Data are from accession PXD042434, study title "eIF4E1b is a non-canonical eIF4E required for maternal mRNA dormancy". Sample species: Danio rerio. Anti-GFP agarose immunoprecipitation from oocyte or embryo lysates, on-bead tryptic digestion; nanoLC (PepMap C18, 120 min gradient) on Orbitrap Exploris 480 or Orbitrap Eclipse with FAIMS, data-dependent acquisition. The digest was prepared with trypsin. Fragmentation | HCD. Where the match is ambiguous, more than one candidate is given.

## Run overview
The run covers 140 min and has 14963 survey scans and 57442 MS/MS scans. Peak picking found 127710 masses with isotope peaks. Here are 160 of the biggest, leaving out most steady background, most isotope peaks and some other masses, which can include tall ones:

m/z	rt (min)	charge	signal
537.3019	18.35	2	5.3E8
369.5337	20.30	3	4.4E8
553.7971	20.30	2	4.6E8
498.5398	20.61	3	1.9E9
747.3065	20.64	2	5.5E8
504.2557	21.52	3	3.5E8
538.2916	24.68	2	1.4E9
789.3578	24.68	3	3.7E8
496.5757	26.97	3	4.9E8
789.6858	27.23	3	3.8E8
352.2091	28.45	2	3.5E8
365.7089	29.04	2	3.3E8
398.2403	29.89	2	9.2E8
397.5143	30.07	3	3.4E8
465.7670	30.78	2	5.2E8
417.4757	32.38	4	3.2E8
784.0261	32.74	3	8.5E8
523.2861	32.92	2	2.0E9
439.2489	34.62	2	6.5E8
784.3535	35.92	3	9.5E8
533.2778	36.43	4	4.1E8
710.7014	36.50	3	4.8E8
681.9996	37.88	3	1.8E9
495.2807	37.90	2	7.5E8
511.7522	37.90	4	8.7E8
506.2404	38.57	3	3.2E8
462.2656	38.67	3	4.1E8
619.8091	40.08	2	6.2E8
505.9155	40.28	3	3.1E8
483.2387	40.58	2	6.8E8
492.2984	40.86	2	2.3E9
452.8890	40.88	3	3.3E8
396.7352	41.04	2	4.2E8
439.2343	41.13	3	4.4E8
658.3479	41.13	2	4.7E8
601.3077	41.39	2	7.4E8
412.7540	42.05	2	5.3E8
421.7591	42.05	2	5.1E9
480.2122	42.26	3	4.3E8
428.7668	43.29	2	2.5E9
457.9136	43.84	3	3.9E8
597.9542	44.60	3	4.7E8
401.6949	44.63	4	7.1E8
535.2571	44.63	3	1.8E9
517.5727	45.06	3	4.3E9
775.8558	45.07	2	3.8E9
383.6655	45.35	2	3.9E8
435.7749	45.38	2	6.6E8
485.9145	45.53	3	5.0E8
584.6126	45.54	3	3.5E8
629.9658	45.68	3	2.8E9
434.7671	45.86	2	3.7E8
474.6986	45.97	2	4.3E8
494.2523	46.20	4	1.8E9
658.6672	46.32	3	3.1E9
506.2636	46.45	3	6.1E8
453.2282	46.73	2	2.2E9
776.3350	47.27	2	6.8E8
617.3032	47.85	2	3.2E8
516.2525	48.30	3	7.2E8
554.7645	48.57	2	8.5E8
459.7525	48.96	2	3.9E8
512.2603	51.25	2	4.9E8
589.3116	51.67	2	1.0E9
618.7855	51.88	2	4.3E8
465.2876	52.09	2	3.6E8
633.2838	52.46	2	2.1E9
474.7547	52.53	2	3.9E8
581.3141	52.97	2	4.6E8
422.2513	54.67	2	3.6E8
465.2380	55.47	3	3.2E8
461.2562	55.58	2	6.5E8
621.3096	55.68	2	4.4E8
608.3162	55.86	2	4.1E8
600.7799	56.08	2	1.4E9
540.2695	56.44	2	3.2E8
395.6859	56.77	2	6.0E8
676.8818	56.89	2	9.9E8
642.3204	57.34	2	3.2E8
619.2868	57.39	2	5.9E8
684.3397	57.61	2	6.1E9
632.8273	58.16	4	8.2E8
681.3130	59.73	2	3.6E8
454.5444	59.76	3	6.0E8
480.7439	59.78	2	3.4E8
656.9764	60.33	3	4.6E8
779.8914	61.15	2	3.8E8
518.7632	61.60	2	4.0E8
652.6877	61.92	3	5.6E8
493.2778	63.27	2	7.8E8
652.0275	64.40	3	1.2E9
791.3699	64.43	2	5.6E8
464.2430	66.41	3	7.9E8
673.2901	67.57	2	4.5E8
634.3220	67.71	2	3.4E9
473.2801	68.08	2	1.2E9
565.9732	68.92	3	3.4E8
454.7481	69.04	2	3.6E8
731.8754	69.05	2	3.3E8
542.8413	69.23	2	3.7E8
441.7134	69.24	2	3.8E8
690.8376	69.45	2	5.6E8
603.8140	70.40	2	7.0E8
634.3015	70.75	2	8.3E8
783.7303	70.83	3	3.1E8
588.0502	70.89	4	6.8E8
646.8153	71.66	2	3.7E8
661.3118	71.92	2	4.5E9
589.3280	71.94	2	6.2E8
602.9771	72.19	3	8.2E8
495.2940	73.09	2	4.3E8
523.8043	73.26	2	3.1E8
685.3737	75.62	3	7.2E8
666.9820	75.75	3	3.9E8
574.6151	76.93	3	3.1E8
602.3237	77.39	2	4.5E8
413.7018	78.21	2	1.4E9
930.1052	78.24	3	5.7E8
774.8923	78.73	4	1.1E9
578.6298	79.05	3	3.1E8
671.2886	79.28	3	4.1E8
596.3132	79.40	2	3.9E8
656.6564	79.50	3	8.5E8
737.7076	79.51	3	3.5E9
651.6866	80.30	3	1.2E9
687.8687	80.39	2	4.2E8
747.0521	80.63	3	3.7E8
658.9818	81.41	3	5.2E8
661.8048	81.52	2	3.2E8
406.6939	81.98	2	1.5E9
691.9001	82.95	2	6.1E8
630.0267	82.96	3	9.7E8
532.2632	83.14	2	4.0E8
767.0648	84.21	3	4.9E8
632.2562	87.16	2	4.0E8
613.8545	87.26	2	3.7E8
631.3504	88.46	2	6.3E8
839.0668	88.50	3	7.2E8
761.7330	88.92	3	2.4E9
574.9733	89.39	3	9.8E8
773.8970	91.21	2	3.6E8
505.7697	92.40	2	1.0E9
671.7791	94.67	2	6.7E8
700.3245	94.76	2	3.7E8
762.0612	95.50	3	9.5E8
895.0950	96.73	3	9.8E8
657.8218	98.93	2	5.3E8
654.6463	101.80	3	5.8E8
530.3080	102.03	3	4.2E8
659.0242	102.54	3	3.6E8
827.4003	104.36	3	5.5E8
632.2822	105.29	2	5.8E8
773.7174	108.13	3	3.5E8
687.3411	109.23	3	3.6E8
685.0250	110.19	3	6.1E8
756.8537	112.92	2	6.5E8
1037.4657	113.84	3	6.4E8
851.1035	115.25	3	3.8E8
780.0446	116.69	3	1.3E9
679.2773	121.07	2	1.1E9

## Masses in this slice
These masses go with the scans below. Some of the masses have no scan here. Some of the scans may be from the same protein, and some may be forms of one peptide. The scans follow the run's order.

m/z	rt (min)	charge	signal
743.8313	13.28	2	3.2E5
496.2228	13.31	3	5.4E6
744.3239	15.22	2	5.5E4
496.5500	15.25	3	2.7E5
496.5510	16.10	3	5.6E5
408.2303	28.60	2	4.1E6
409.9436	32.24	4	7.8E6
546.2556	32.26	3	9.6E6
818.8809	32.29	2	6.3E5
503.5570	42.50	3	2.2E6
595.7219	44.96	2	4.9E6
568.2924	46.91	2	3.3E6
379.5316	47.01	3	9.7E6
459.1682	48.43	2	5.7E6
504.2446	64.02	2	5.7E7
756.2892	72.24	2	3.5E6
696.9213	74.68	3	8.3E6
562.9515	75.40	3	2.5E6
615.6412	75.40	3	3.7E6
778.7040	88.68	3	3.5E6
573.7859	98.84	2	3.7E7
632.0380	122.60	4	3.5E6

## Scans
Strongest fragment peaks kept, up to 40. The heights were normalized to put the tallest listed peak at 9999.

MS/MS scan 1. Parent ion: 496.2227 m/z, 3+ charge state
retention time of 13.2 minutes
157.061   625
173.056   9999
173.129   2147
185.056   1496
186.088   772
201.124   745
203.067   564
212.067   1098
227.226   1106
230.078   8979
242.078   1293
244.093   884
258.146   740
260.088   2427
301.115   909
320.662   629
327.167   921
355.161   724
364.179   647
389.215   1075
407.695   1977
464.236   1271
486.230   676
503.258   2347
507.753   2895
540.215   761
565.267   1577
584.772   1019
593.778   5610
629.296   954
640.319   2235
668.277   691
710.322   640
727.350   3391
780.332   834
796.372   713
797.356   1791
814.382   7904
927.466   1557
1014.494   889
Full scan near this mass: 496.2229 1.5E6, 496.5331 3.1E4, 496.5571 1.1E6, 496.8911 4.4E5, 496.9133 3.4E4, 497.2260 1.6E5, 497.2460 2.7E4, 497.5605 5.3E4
Suggested sequence: DGGAGDSLSSHNNQK [near certain, 99%]
From: Microfibril-associated glycoprotein 4-like (LOC100334800, A0A2R8PYX8)
Peaks accounted for: 173.056 is b2, 173.129 is int SL-CO, 185.056 is int DS-H2O, 186.088 is int GGA, 201.124 is int SL, 203.067 is int DS, 212.067 is b3-H2O, 230.078 is b3, 242.078 is int GDS-H2O, 244.093 is int AGD, 258.146 is y2-NH3, 260.088 is int GDS, 301.115 is b4, 320.662 is y5^2, 364.179 is y6^2, 389.215 is y3, 407.695 is y7^2, 464.236 is y8^2, 486.230 is y4-NH3, 503.258 is y4, 507.753 is y9^2, 565.267 is y10^2, 584.772 is y11-H2O^2, 593.778 is y11^2, 629.296 is y12^2, 640.319 is y5, 710.322 is y6-NH3, 727.350 is y6, 796.372 is y7-H2O, 797.356 is y7-NH3, 814.382 is y7, 927.466 is y8, 1014.494 is y9

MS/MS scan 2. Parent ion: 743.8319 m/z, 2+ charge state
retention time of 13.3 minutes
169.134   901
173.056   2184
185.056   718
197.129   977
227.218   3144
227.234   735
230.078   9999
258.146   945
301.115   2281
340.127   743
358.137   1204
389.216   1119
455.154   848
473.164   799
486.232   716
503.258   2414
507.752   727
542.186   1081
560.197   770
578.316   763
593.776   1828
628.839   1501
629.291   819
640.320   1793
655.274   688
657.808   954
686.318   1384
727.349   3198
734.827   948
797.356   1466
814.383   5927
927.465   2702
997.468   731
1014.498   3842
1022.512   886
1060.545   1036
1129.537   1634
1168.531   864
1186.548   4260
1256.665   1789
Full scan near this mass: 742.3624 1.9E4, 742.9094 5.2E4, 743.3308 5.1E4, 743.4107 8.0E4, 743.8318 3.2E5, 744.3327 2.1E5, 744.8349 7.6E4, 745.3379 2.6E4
The same neutral mass as scan 1, in a different charge state and at about the same time. Shared peaks include that scan's y5, y6, y7, y8, y9, y9^2, y11^2 and y12^2.
Suggested sequence: DGGAGDSLSSHNNQK [near certain, 99%]
From: Microfibril-associated glycoprotein 4-like (LOC100334800, A0A2R8PYX8)
Peaks accounted for: 173.056 is b2, 230.078 is b3, 258.146 is y2-NH3, 301.115 is b4, 340.127 is b5-H2O, 358.137 is b5, 389.216 is y3, 455.154 is b6-H2O, 473.164 is b6, 486.232 is y4-NH3, 503.258 is y4, 507.752 is y9^2, 542.186 is b7-H2O, 560.197 is b7, 593.776 is y11^2, 629.291 is y12^2, 640.320 is y5, 655.274 is b8-H2O, 657.808 is y13^2, 686.318 is y14^2, 727.349 is y6, 734.827 is prec-H2O^2, 797.356 is y7-NH3, 814.383 is y7, 927.465 is y8, 997.468 is y9-NH3, 1014.498 is y9, 1129.537 is y10, 1168.531 is y11-H2O, 1186.548 is y11

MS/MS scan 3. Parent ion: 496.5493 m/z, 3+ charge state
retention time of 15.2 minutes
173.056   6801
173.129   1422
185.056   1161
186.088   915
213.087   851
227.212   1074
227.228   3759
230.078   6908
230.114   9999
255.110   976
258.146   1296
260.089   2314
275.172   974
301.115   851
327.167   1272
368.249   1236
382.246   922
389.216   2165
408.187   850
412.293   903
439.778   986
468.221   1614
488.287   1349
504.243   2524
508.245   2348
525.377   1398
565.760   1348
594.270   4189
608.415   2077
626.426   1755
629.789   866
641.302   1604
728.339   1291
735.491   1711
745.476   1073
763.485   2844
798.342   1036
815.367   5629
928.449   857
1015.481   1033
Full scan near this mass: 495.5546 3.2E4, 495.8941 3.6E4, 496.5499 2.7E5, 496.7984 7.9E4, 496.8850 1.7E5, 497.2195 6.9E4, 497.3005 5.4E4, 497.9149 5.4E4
Against scan 2, the neutral mass is about 0.98 Da heavier. Recurring here: that scan's b2, b3, b4 and y3. Shifted by that mass: that scan's y4 to 504.243, y5 to 641.302, y6 to 728.339, y7 to 815.367, y8 to 928.449.
Suggested sequence: DGGAGDSLSSHN(deam)NQK [very likely, 90%]; or DGGAGDSLSSHNN(deam)QK [long shot, 10%]
Same sequence; the site is what is uncertain.
From: Microfibril-associated glycoprotein 4-like (LOC100334800, A0A2R8PYX8)
Fragments explained for the leading candidate: 173.056 is b2, 186.088 is int GGA, 230.078 is b3, 258.146 is y2-NH3, 260.089 is int GDS, 275.172 is y2, 301.115 is b4, 389.216 is y3, 408.187 is y7^2, 504.243 is y4, 508.245 is y9^2, 565.760 is y10^2, 594.270 is y11^2, 629.789 is y12^2, 641.302 is y5, 728.339 is y6, 798.342 is y7-NH3, 815.367 is y7, 928.449 is y8, 1015.481 is y9

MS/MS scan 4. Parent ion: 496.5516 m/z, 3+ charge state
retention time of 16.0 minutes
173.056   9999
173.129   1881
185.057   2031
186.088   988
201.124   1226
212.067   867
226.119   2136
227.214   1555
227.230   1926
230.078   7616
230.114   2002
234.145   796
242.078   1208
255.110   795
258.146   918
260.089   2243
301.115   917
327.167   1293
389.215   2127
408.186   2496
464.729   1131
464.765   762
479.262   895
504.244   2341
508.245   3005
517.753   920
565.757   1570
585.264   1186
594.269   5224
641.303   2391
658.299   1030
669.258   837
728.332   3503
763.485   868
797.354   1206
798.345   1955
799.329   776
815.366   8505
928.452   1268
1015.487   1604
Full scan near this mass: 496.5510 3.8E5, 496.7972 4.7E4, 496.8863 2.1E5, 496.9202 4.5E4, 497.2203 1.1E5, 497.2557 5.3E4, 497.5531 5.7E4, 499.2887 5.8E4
Same precursor as scan 3. Recurring here: scan 3's y6, y7, y7^2, y8, y9, y9^2, y10^2 and y11^2.
Suggested sequence: DGGAGDSLSSHN(deam)NQK [very likely, 90%]
From: Microfibril-associated glycoprotein 4-like (LOC100334800, A0A2R8PYX8)
Peaks accounted for: 173.056 is b2, 173.129 is int SL-CO, 186.088 is int GGA, 201.124 is int SL, 212.067 is b3-H2O, 230.078 is b3, 242.078 is int GDS-H2O, 258.146 is y2-NH3, 260.089 is int GDS, 301.115 is b4, 389.215 is y3, 408.186 is y7^2, 464.729 is y8^2, 504.244 is y4, 508.245 is y9^2, 565.757 is y10^2, 585.264 is y11-H2O^2, 594.269 is y11^2, 641.303 is y5, 658.299 is y13^2, 728.332 is y6, 797.354 is y7-H2O, 798.345 is y7-NH3, 815.366 is y7, 928.452 is y8, 1015.487 is y9

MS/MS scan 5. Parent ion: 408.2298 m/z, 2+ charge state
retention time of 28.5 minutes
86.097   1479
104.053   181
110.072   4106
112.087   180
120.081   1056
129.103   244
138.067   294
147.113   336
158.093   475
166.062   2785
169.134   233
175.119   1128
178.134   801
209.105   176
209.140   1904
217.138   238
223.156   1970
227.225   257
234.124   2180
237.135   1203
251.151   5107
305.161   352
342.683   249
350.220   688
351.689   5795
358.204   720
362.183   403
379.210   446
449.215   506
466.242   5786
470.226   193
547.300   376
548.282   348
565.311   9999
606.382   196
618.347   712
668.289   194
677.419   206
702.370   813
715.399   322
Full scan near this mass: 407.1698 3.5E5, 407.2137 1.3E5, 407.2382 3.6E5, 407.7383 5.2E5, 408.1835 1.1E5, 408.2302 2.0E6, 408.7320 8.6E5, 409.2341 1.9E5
Suggested sequence: LHVSGFR [very likely, 95%]
From: Microfibril-associated glycoprotein 4-like (LOC100334800, A0A2R8PYX8)
Peaks accounted for: 86.097 is imm. L/I, 110.072 is imm. H, 112.087 is imm. R-NH3, 120.081 is imm. F, 158.093 is y1-NH3, 175.119 is y1, 209.140 is int HV-CO, 223.156 is a2, 237.135 is int HV, 251.151 is b2, 305.161 is y2-NH3, 342.683 is y6-H2O^2, 350.220 is b3, 351.689 is y6^2, 362.183 is y3-NH3, 379.210 is y3, 449.215 is y4-NH3, 466.242 is y4, 547.300 is y5-H2O, 548.282 is y5-NH3, 565.311 is y5, 702.370 is y6

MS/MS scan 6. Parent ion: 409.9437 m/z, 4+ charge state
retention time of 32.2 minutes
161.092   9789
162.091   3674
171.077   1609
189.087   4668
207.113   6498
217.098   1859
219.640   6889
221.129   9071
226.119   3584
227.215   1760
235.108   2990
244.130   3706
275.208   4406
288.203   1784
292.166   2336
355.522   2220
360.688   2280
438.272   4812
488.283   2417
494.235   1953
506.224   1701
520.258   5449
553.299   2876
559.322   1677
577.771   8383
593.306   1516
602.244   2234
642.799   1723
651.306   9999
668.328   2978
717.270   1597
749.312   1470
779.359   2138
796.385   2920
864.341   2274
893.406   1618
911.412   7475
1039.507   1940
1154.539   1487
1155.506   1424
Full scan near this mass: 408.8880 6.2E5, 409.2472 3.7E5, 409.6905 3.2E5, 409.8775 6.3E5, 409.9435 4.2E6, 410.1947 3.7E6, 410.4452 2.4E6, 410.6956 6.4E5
Suggested sequence: FSTFDKDQDDYKK [near certain, 99%]
From: Microfibril-associated glycoprotein 4-like (LOC100334800, A0A2R8PYX8)
Peaks accounted for: 161.092 is int ST-CO, 171.077 is int ST-H2O, 189.087 is int ST, 207.113 is a2, 217.098 is b2-H2O, 219.640 is y3^2, 235.108 is b2, 244.130 is int DK, 275.208 is y2, 292.166 is int YK, 438.272 is y3, 506.224 is int FDKD, 520.258 is y8^2, 553.299 is y4, 577.771 is y9^2, 651.306 is y10^2, 668.328 is y5, 779.359 is y6-NH3, 796.385 is y6, 893.406 is y7-H2O, 911.412 is y7, 1039.507 is y8, 1154.539 is y9

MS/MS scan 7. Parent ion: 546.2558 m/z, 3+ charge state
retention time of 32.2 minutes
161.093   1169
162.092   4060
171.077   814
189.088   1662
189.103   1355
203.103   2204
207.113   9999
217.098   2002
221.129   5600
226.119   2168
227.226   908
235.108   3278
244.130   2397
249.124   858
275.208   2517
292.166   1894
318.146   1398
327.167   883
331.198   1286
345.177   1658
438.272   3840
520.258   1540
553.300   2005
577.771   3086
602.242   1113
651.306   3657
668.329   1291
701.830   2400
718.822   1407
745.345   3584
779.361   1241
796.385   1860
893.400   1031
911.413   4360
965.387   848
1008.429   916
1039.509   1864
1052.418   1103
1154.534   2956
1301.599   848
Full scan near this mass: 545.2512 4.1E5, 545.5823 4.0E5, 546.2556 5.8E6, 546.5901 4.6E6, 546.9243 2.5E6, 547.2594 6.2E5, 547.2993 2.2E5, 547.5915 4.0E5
Same neutral mass as scan 6, in a different charge state and at about the same time. Recurring here: scan 6's y5, y6, y7, y8, y8^2, y9, y9^2 and y10^2.
Suggested sequence: FSTFDKDQDDYKK [near certain, 99%]
From: Microfibril-associated glycoprotein 4-like (LOC100334800, A0A2R8PYX8)
Peaks accounted for: 161.093 is int ST-CO, 171.077 is int ST-H2O, 189.088 is int ST, 207.113 is a2, 217.098 is b2-H2O, 221.129 is int TF-CO, 235.108 is b2, 244.130 is int DK, 249.124 is int TF, 275.208 is y2, 292.166 is int YK, 318.146 is b3-H2O, 438.272 is y3, 520.258 is y8^2, 553.300 is y4, 577.771 is y9^2, 651.306 is y10^2, 668.329 is y5, 701.830 is y11^2, 745.345 is y12^2, 779.361 is y6-NH3, 796.385 is y6, 893.400 is y7-H2O, 911.413 is y7, 1039.509 is y8, 1154.534 is y9, 1301.599 is y10

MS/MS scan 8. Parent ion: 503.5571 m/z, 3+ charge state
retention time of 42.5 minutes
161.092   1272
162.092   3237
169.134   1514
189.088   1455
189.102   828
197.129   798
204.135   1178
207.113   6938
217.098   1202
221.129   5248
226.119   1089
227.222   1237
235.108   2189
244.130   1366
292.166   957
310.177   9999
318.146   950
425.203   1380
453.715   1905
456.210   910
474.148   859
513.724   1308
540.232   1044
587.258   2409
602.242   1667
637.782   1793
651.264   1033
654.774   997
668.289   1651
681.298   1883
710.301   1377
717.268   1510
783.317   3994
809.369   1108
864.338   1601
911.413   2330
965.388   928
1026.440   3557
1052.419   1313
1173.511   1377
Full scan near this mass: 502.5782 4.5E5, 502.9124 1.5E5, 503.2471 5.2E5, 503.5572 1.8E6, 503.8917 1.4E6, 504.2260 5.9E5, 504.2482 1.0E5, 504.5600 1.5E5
Relative to scan 7, this peptide measures about 128.10 Da lighter. The peaks in common include scan 7's b2. Moved by the same mass: that scan's y3 to 310.177 (y2 here), y4 to 425.203 (y3 here), y5 to 540.232 (y4 here), y6 to 668.289 (y5 here), y7 to 783.317 (y6 here).
Suggested sequence: FSTFDKDQDDYK [near certain, 99%]
From: Microfibril-associated glycoprotein 4-like (LOC100334800, A0A2R8PYX8)
Peaks accounted for: 161.092 is int ST-CO, 189.088 is int ST, 207.113 is a2, 217.098 is b2-H2O, 235.108 is b2, 244.130 is int DK, 292.166 is y2-H2O, 310.177 is y2, 318.146 is b3-H2O, 425.203 is y3, 456.210 is y7^2, 474.148 is int DQDD, 513.724 is y8^2, 540.232 is y4, 587.258 is y9^2, 637.782 is y10^2, 651.264 is y5-NH3, 668.289 is y5, 681.298 is y11^2, 783.317 is y6, 911.413 is y7, 1026.440 is y8, 1173.511 is y9

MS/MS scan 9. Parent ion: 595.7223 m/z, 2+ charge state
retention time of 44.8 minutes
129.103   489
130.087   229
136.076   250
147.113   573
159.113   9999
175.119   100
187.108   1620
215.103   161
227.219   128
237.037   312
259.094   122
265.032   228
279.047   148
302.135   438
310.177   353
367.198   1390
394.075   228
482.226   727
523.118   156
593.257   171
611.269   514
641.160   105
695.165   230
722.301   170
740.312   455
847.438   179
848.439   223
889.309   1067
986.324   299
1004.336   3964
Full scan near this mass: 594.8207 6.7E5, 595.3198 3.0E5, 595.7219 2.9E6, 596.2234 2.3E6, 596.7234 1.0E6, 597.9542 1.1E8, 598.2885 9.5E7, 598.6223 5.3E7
Suggested sequence: SVDC[+45.9877]EEDGYK [very likely, 90%]
From: Microfibril-associated glycoprotein 4-like (LOC100334800, A0A2R8PYX8)
Peaks accounted for: 129.103 is y1-H2O, 130.087 is y1-NH3, 136.076 is imm. Y, 147.113 is y1, 159.113 is a2, 187.108 is b2, 215.103 is int VD, 237.037 is int DC[+45.9877]-CO, 259.094 is int EE, 265.032 is int DC[+45.9877], 279.047 is int C[+45.9877]E, 302.135 is b3, 310.177 is y2, 367.198 is y3, 394.075 is int DC[+45.9877]E, 482.226 is y4, 523.118 is int DC[+45.9877]EE, 593.257 is y5-H2O, 611.269 is y5, 722.301 is y6-H2O, 740.312 is y6, 889.309 is y7, 986.324 is y8-H2O, 1004.336 is y8

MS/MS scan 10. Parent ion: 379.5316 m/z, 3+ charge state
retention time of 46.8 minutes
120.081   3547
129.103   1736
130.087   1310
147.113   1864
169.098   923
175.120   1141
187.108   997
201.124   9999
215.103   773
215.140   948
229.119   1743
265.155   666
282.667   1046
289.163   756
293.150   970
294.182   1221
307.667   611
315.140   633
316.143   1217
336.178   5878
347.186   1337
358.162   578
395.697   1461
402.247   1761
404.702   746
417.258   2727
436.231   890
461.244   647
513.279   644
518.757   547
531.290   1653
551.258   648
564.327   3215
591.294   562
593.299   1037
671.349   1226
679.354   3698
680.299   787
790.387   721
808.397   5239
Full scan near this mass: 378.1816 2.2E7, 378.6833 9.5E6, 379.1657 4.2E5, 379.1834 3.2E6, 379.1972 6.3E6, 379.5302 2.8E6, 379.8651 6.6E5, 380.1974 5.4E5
Suggested sequence: VDIEDFGGRK via the M+1 peak [near certain, 99%]
From: Microfibril-associated glycoprotein 4-like (LOC100334800, A0A2R8PYX8)
Peaks accounted for: 120.081 is imm. F, 129.103 is y1-H2O, 130.087 is y1-NH3, 147.113 is y1, 187.108 is a2, 201.124 is int DI-CO, 215.103 is b2, 229.119 is int DI, 282.667 is y5^2, 358.162 is int DIE, 395.697 is y7-H2O^2, 404.702 is y7^2, 417.258 is y4, 461.244 is y8^2, 518.757 is y9^2, 564.327 is y5, 679.354 is y6, 790.387 is y7-H2O, 808.397 is y7

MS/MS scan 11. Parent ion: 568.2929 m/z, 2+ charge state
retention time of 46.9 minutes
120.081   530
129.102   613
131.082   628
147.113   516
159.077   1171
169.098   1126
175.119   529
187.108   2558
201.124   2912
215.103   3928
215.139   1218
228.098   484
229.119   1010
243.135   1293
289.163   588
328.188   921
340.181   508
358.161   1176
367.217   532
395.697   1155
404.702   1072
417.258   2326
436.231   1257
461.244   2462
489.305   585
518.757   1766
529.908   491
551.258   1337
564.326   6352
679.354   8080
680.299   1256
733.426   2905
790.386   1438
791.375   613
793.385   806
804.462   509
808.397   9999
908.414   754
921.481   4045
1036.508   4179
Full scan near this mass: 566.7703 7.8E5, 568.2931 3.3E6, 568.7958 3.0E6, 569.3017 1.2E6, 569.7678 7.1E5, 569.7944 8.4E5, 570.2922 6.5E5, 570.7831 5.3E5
Suggested sequence: VDIEDFGGRK [near certain, 99%]
From: Microfibril-associated glycoprotein 4-like (LOC100334800, A0A2R8PYX8)
Peaks accounted for: 120.081 is imm. F, 129.102 is y1-H2O, 147.113 is y1, 187.108 is a2, 201.124 is int DI-CO, 215.103 is b2, 215.139 is int IE-CO, 229.119 is int DI, 243.135 is int IE, 328.188 is b3, 340.181 is y6^2, 358.161 is int DIE, 395.697 is y7-H2O^2, 404.702 is y7^2, 417.258 is y4, 461.244 is y8^2, 518.757 is y9^2, 564.326 is y5, 679.354 is y6, 790.386 is y7-H2O, 791.375 is y7-NH3, 808.397 is y7, 921.481 is y8, 1036.508 is y9

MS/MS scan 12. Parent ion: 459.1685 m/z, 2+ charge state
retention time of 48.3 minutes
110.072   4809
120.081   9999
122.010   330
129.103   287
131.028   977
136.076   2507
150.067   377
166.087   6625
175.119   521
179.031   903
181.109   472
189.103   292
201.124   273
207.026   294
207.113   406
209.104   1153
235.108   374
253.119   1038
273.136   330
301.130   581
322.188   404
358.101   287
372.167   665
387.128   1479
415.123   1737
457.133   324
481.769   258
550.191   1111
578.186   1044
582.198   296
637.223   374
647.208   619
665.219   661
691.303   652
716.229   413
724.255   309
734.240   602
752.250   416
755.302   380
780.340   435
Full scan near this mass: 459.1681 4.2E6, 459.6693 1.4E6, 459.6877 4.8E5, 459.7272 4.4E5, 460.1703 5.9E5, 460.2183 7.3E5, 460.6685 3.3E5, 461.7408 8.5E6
Suggested sequence: GC[+45.9877]AHYSSF [likely, 80%]
From: Microfibril-associated glycoprotein 4-like (LOC100334800, A0A2R8PYX8), if the peptide is right
Peaks accounted for: 110.072 is imm. H, 120.081 is imm. F, 136.076 is imm. Y, 166.087 is y1, 179.031 is a2, 181.109 is int AH-CO, 207.026 is b2, 209.104 is int AH, 235.108 is y2-H2O, 253.119 is y2, 273.136 is int HY-CO, 301.130 is int HY, 358.101 is int C[+45.9877]AH, 372.167 is int AHY, 387.128 is a4, 415.123 is b4, 550.191 is a5, 578.186 is b5, 637.223 is a6, 647.208 is b6-H2O, 665.219 is b6, 724.255 is a7, 734.240 is b7-H2O, 752.250 is b7

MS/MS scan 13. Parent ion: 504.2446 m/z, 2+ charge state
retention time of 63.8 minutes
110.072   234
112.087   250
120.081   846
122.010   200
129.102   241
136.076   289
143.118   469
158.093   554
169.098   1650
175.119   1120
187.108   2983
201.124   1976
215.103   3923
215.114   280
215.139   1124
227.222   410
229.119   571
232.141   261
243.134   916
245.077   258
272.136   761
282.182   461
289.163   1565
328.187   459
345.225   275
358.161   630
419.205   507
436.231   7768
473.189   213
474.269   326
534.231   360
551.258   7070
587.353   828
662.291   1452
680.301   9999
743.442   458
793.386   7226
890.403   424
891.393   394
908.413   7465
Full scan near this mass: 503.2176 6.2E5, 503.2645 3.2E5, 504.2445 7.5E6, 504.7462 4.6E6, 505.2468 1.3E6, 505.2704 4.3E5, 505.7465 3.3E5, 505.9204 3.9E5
Compared with scan 11, this peptide measures about 128.10 Da lighter. Shared peaks include that scan's b2 and b3. Shifted by that mass: that scan's y4 to 289.163 (y3 here), y5 to 436.231 (y4 here), y6 to 551.258 (y5 here), y7 to 680.301 (y6 here), y8 to 793.386 (y7 here).
Suggested sequence: VDIEDFGGR [near certain, 99%]
From: Microfibril-associated glycoprotein 4-like (LOC100334800, A0A2R8PYX8)
Peaks accounted for: 112.087 is imm. R-NH3, 120.081 is imm. F, 158.093 is y1-NH3, 175.119 is y1, 187.108 is a2, 201.124 is int DI-CO, 215.103 is b2, 215.114 is y2-NH3, 215.139 is int IE-CO, 229.119 is int DI, 232.141 is y2, 243.134 is int IE, 245.077 is int ED, 272.136 is y3-NH3, 289.163 is y3, 328.187 is b3, 358.161 is int DIE, 419.205 is y4-NH3, 436.231 is y4, 473.189 is int DIED, 534.231 is y5-NH3, 551.258 is y5, 662.291 is y6-H2O, 680.301 is y6, 793.386 is y7, 890.403 is y8-H2O, 891.393 is y8-NH3, 908.413 is y8

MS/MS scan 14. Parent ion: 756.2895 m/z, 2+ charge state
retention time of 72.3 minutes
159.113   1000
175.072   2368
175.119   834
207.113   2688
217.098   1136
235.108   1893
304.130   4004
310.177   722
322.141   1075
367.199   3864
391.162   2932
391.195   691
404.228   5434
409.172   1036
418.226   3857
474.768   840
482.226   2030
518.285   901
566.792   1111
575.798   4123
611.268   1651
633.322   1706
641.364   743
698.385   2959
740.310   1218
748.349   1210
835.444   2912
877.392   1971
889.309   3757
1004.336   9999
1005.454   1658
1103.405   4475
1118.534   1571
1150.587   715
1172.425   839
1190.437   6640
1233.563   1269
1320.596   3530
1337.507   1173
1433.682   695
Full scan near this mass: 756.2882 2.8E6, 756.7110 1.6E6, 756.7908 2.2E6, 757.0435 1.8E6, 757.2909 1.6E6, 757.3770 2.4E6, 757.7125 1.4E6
Relative to scan 9, the neutral mass is about 321.13 Da heavier. Recurring here: that scan's y2, y3, y4, y5, y6, y7 and y8.
Suggested sequence: SSFSVDC[+45.9877]EEDGYK [very likely, 90%]
From: Microfibril-associated glycoprotein 4-like (LOC100334800, A0A2R8PYX8)
Peaks accounted for: 175.072 is b2, 207.113 is int SF-CO, 217.098 is int SF-H2O, 235.108 is int SF, 304.130 is b3-H2O, 310.177 is y2, 322.141 is b3, 367.199 is y3, 391.162 is b4-H2O, 409.172 is b4, 482.226 is y4, 611.268 is y5, 740.310 is y6, 889.309 is y7, 1004.336 is y8, 1103.405 is y9, 1172.425 is y10-H2O, 1190.437 is y10, 1337.507 is y11

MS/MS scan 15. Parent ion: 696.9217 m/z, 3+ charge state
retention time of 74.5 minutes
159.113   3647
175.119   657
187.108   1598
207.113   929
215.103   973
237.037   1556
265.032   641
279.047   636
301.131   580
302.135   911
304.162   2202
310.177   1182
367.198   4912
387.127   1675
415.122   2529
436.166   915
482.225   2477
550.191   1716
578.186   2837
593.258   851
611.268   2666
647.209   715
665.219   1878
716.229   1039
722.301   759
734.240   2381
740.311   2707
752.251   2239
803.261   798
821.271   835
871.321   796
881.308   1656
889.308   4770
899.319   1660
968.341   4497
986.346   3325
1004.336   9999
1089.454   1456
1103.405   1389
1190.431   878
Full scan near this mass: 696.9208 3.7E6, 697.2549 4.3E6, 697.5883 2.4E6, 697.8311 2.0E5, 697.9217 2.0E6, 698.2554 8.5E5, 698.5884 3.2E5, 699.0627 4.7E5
Relative to scan 14, this peptide measures about 577.18 Da heavier. Shared peaks include scan 14's y3, y4, y5, y6, y7, y8, y9 and y10. Shifted by that mass: that scan's b2 to 752.251 (b7 here), b3 to 899.319 (b8 here), b4 to 986.346 (b9 here).
Suggested sequence: GC[+45.9877]AHYSSFSVDC[+45.9877]EEDGYK [very likely, 90%]
From: Microfibril-associated glycoprotein 4-like (LOC100334800, A0A2R8PYX8)
Peaks accounted for: 159.113 is int SV-CO, 187.108 is int SV, 215.103 is int VD, 237.037 is int DC[+45.9877]-CO, 265.032 is int DC[+45.9877], 279.047 is int C[+45.9877]E, 301.131 is int HY, 302.135 is int SVD, 310.177 is y2, 367.198 is y3, 387.127 is a4, 415.122 is b4, 482.225 is y4, 550.191 is a5, 578.186 is b5, 593.258 is y5-H2O, 611.268 is y5, 647.209 is b6-H2O, 665.219 is b6, 722.301 is y6-H2O, 734.240 is b7-H2O, 740.311 is y6, 752.251 is b7, 871.321 is a8, 881.308 is b8-H2O, 889.308 is y7, 899.319 is b8, 968.341 is b9-H2O, 986.346 is b9, 1004.336 is y8, 1103.405 is y9, 1190.431 is y10

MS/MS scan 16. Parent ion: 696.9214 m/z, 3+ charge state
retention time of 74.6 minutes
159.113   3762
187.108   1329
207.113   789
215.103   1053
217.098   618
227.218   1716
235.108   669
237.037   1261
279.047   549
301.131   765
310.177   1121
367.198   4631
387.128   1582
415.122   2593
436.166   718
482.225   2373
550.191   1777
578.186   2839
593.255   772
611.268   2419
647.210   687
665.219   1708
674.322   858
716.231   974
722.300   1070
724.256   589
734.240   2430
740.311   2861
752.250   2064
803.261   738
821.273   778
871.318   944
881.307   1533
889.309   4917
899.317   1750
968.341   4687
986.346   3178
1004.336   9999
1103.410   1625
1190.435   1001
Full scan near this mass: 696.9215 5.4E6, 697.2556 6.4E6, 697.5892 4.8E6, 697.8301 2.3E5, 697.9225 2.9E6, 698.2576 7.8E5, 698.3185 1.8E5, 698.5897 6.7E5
The same precursor as scan 15 and at about the same time. Shared peaks include that scan's y3, y4, y5, y6, y7, y8, y9 and y10.
Suggested sequence: GC[+45.9877]AHYSSFSVDC[+45.9877]EEDGYK [very likely, 90%]
From: Microfibril-associated glycoprotein 4-like (LOC100334800, A0A2R8PYX8)
Peaks accounted for: 159.113 is int SV-CO, 187.108 is int SV, 207.113 is int SF-CO, 215.103 is int VD, 217.098 is int SF-H2O, 235.108 is int SF, 279.047 is int C[+45.9877]E, 301.131 is int HY, 310.177 is y2, 367.198 is y3, 387.128 is a4, 415.122 is b4, 482.225 is y4, 550.191 is a5, 578.186 is b5, 593.255 is y5-H2O, 611.268 is y5, 647.210 is b6-H2O, 665.219 is b6, 722.300 is y6-H2O, 724.256 is a7, 734.240 is b7-H2O, 740.311 is y6, 752.250 is b7, 871.318 is a8, 881.307 is b8-H2O, 889.309 is y7, 899.317 is b8, 968.341 is b9-H2O, 986.346 is b9, 1004.336 is y8, 1103.410 is y9, 1190.435 is y10

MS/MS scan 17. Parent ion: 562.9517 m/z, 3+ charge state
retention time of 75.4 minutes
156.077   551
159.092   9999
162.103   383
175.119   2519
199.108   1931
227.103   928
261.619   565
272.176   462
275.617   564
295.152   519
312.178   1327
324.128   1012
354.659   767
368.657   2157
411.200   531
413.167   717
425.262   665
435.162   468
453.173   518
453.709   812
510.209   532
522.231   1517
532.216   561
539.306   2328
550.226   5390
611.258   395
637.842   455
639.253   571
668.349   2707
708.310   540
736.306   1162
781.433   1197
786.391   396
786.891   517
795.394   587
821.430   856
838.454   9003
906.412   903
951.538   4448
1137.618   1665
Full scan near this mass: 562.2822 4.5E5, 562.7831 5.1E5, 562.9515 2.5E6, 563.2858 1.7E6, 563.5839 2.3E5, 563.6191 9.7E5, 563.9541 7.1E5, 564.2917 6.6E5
Suggested sequence: PEGEHWLGLENIHR [near certain, 99%]
From: Microfibril-associated glycoprotein 4-like (LOC100334800, A0A2R8PYX8)
Peaks accounted for: 159.092 is imm. W, 175.119 is y1, 199.108 is a2, 227.103 is b2, 275.617 is b5^2, 295.152 is y2-NH3, 312.178 is y2, 324.128 is int GEH, 368.657 is b6^2, 413.167 is b4, 425.262 is y3, 453.173 is int EGEH, 453.709 is b8^2, 510.209 is int GEHW, 522.231 is a5, 532.216 is b5-H2O, 539.306 is y4, 550.226 is b5, 637.842 is y10^2, 668.349 is y5, 708.310 is a6, 736.306 is b6, 781.433 is y6, 786.391 is y13-H2O^2, 786.891 is y13-H2O^2 iso1, 795.394 is y13^2, 821.430 is y7-NH3, 838.454 is y7, 906.412 is b8, 951.538 is y8, 1137.618 is y9

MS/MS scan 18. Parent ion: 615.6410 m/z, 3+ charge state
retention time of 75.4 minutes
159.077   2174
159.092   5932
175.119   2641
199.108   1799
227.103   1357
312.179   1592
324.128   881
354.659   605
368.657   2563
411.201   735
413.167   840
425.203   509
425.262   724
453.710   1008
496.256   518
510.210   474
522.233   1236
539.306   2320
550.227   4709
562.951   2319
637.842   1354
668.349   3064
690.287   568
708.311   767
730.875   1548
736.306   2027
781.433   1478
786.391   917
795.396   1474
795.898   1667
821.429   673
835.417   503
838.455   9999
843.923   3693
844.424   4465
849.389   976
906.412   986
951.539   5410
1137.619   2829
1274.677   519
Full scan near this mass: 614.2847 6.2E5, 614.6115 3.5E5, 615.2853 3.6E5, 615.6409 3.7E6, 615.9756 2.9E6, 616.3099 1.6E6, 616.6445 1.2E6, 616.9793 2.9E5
Compared with scan 17, the neutral mass is about 158.07 Da heavier. The two peak together, so the shorter may have broken off the longer in the ion source. Recurring here: that scan's y4, y5, y6, y7, y8, y9, y10^2 and y13^2.
Suggested sequence: GTPEGEHWLGLENIHR [near certain, 99%]
From: Microfibril-associated glycoprotein 4-like (LOC100334800, A0A2R8PYX8)
Peaks accounted for: 159.077 is b2, 159.092 is imm. W, 175.119 is y1, 199.108 is int TP, 227.103 is int PE, 312.179 is y2, 413.167 is int PEGE, 425.262 is y3, 510.210 is int GEHW, 539.306 is y4, 550.227 is int PEGEH, 562.951 is y14^3, 637.842 is y10^2, 668.349 is y5, 690.287 is b7-H2O, 730.875 is y12^2, 736.306 is int PEGEHW, 781.433 is y6, 786.391 is y13-H2O^2, 795.396 is y13^2, 795.898 is y13^2 iso1, 821.429 is y7-NH3, 835.417 is y14-NH3^2, 838.455 is y7, 843.923 is y14^2, 844.424 is y14^2 iso1, 951.539 is y8, 1137.619 is y9, 1274.677 is y10

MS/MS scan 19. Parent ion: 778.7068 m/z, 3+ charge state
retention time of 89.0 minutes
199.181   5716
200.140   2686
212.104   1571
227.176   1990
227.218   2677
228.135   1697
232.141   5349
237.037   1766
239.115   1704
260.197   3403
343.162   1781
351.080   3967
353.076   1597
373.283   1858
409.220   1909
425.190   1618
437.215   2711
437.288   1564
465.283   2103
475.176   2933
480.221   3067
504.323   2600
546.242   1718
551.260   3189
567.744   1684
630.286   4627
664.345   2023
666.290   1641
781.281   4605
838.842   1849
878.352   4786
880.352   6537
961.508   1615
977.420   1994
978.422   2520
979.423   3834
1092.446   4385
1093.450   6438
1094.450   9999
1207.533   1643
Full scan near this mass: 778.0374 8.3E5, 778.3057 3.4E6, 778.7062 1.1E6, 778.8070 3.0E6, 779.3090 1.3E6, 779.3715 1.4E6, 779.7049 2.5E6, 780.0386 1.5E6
Suggested sequence: none found

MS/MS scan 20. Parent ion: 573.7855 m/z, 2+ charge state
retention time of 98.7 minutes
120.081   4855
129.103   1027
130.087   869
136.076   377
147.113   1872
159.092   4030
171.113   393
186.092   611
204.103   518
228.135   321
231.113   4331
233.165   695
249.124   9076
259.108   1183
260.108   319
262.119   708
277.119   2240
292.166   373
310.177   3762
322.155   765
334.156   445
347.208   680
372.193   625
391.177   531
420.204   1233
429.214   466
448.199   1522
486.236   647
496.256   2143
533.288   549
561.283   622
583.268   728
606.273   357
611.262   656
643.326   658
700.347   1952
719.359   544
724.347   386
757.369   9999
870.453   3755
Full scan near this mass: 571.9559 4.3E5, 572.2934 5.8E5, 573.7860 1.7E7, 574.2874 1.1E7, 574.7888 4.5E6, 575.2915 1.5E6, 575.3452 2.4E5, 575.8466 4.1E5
Suggested sequence: EFLGGFWYK [near certain, 99%]
From: Microfibril-associated glycoprotein 4-like (LOC100334800, A0A2R8PYX8)
Peaks accounted for: 120.081 is imm. F, 129.103 is y1-H2O, 130.087 is y1-NH3, 136.076 is imm. Y, 147.113 is y1, 159.092 is imm. W, 171.113 is int LG, 228.135 is int LGG, 249.124 is a2, 259.108 is b2-H2O, 262.119 is int GGF, 277.119 is b2, 292.166 is y2-H2O, 310.177 is y2, 334.156 is int FW, 372.193 is b3-H2O, 391.177 is int GFW, 429.214 is b4-H2O, 448.199 is int GGFW, 486.236 is b5-H2O, 496.256 is y3, 643.326 is y4, 700.347 is y5, 757.369 is y6, 870.453 is y7

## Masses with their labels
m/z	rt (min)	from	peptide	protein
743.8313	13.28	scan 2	DGGAGDSLSSHNNQK	Microfibril-associated glycoprotein 4-like (A0A2R8PYX8)
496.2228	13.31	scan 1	DGGAGDSLSSHNNQK	Microfibril-associated glycoprotein 4-like (A0A2R8PYX8)
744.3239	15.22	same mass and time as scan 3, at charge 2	DGGAGDSLSSHN(deam)NQK (site uncertain)	Microfibril-associated glycoprotein 4-like (A0A2R8PYX8)
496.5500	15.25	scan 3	DGGAGDSLSSHN(deam)NQK (site uncertain)	Microfibril-associated glycoprotein 4-like (A0A2R8PYX8)
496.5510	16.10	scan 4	DGGAGDSLSSHN(deam)NQK	Microfibril-associated glycoprotein 4-like (A0A2R8PYX8)
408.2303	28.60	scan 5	LHVSGFR	Microfibril-associated glycoprotein 4-like (A0A2R8PYX8)
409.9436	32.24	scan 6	FSTFDKDQDDYKK	Microfibril-associated glycoprotein 4-like (A0A2R8PYX8)
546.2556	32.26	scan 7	FSTFDKDQDDYKK	Microfibril-associated glycoprotein 4-like (A0A2R8PYX8)
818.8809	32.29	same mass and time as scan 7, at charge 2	FSTFDKDQDDYKK	Microfibril-associated glycoprotein 4-like (A0A2R8PYX8)
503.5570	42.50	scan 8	FSTFDKDQDDYK	Microfibril-associated glycoprotein 4-like (A0A2R8PYX8)
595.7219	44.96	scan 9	SVDC[+45.9877]EEDGYK	Microfibril-associated glycoprotein 4-like (A0A2R8PYX8)
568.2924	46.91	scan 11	VDIEDFGGRK	Microfibril-associated glycoprotein 4-like (A0A2R8PYX8)
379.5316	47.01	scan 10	VDIEDFGGRK via the M+1 peak	Microfibril-associated glycoprotein 4-like (A0A2R8PYX8)
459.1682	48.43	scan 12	GC[+45.9877]AHYSSF (uncertain)	Microfibril-associated glycoprotein 4-like (A0A2R8PYX8), if the peptide is right
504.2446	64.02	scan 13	VDIEDFGGR	Microfibril-associated glycoprotein 4-like (A0A2R8PYX8)
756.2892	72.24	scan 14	SSFSVDC[+45.9877]EEDGYK	Microfibril-associated glycoprotein 4-like (A0A2R8PYX8)
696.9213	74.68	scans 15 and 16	GC[+45.9877]AHYSSFSVDC[+45.9877]EEDGYK	Microfibril-associated glycoprotein 4-like (A0A2R8PYX8)
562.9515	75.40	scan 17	PEGEHWLGLENIHR	Microfibril-associated glycoprotein 4-like (A0A2R8PYX8)
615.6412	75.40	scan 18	GTPEGEHWLGLENIHR	Microfibril-associated glycoprotein 4-like (A0A2R8PYX8)
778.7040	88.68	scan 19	no label	-
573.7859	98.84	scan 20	EFLGGFWYK	Microfibril-associated glycoprotein 4-like (A0A2R8PYX8)
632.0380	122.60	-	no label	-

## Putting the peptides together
- Scans 1, 2, 3, 4, 5, 6, 7, 8, 9, 10, 11, 13, 14, 15, 16, 17, 18 and 20: 12 peptides of Microfibril-associated glycoprotein 4-like (LOC100334800, A0A2R8PYX8). These scans cover residues 97-112, 123-185 and 190-198 of its 246 residues. Scan 12 may belong here too.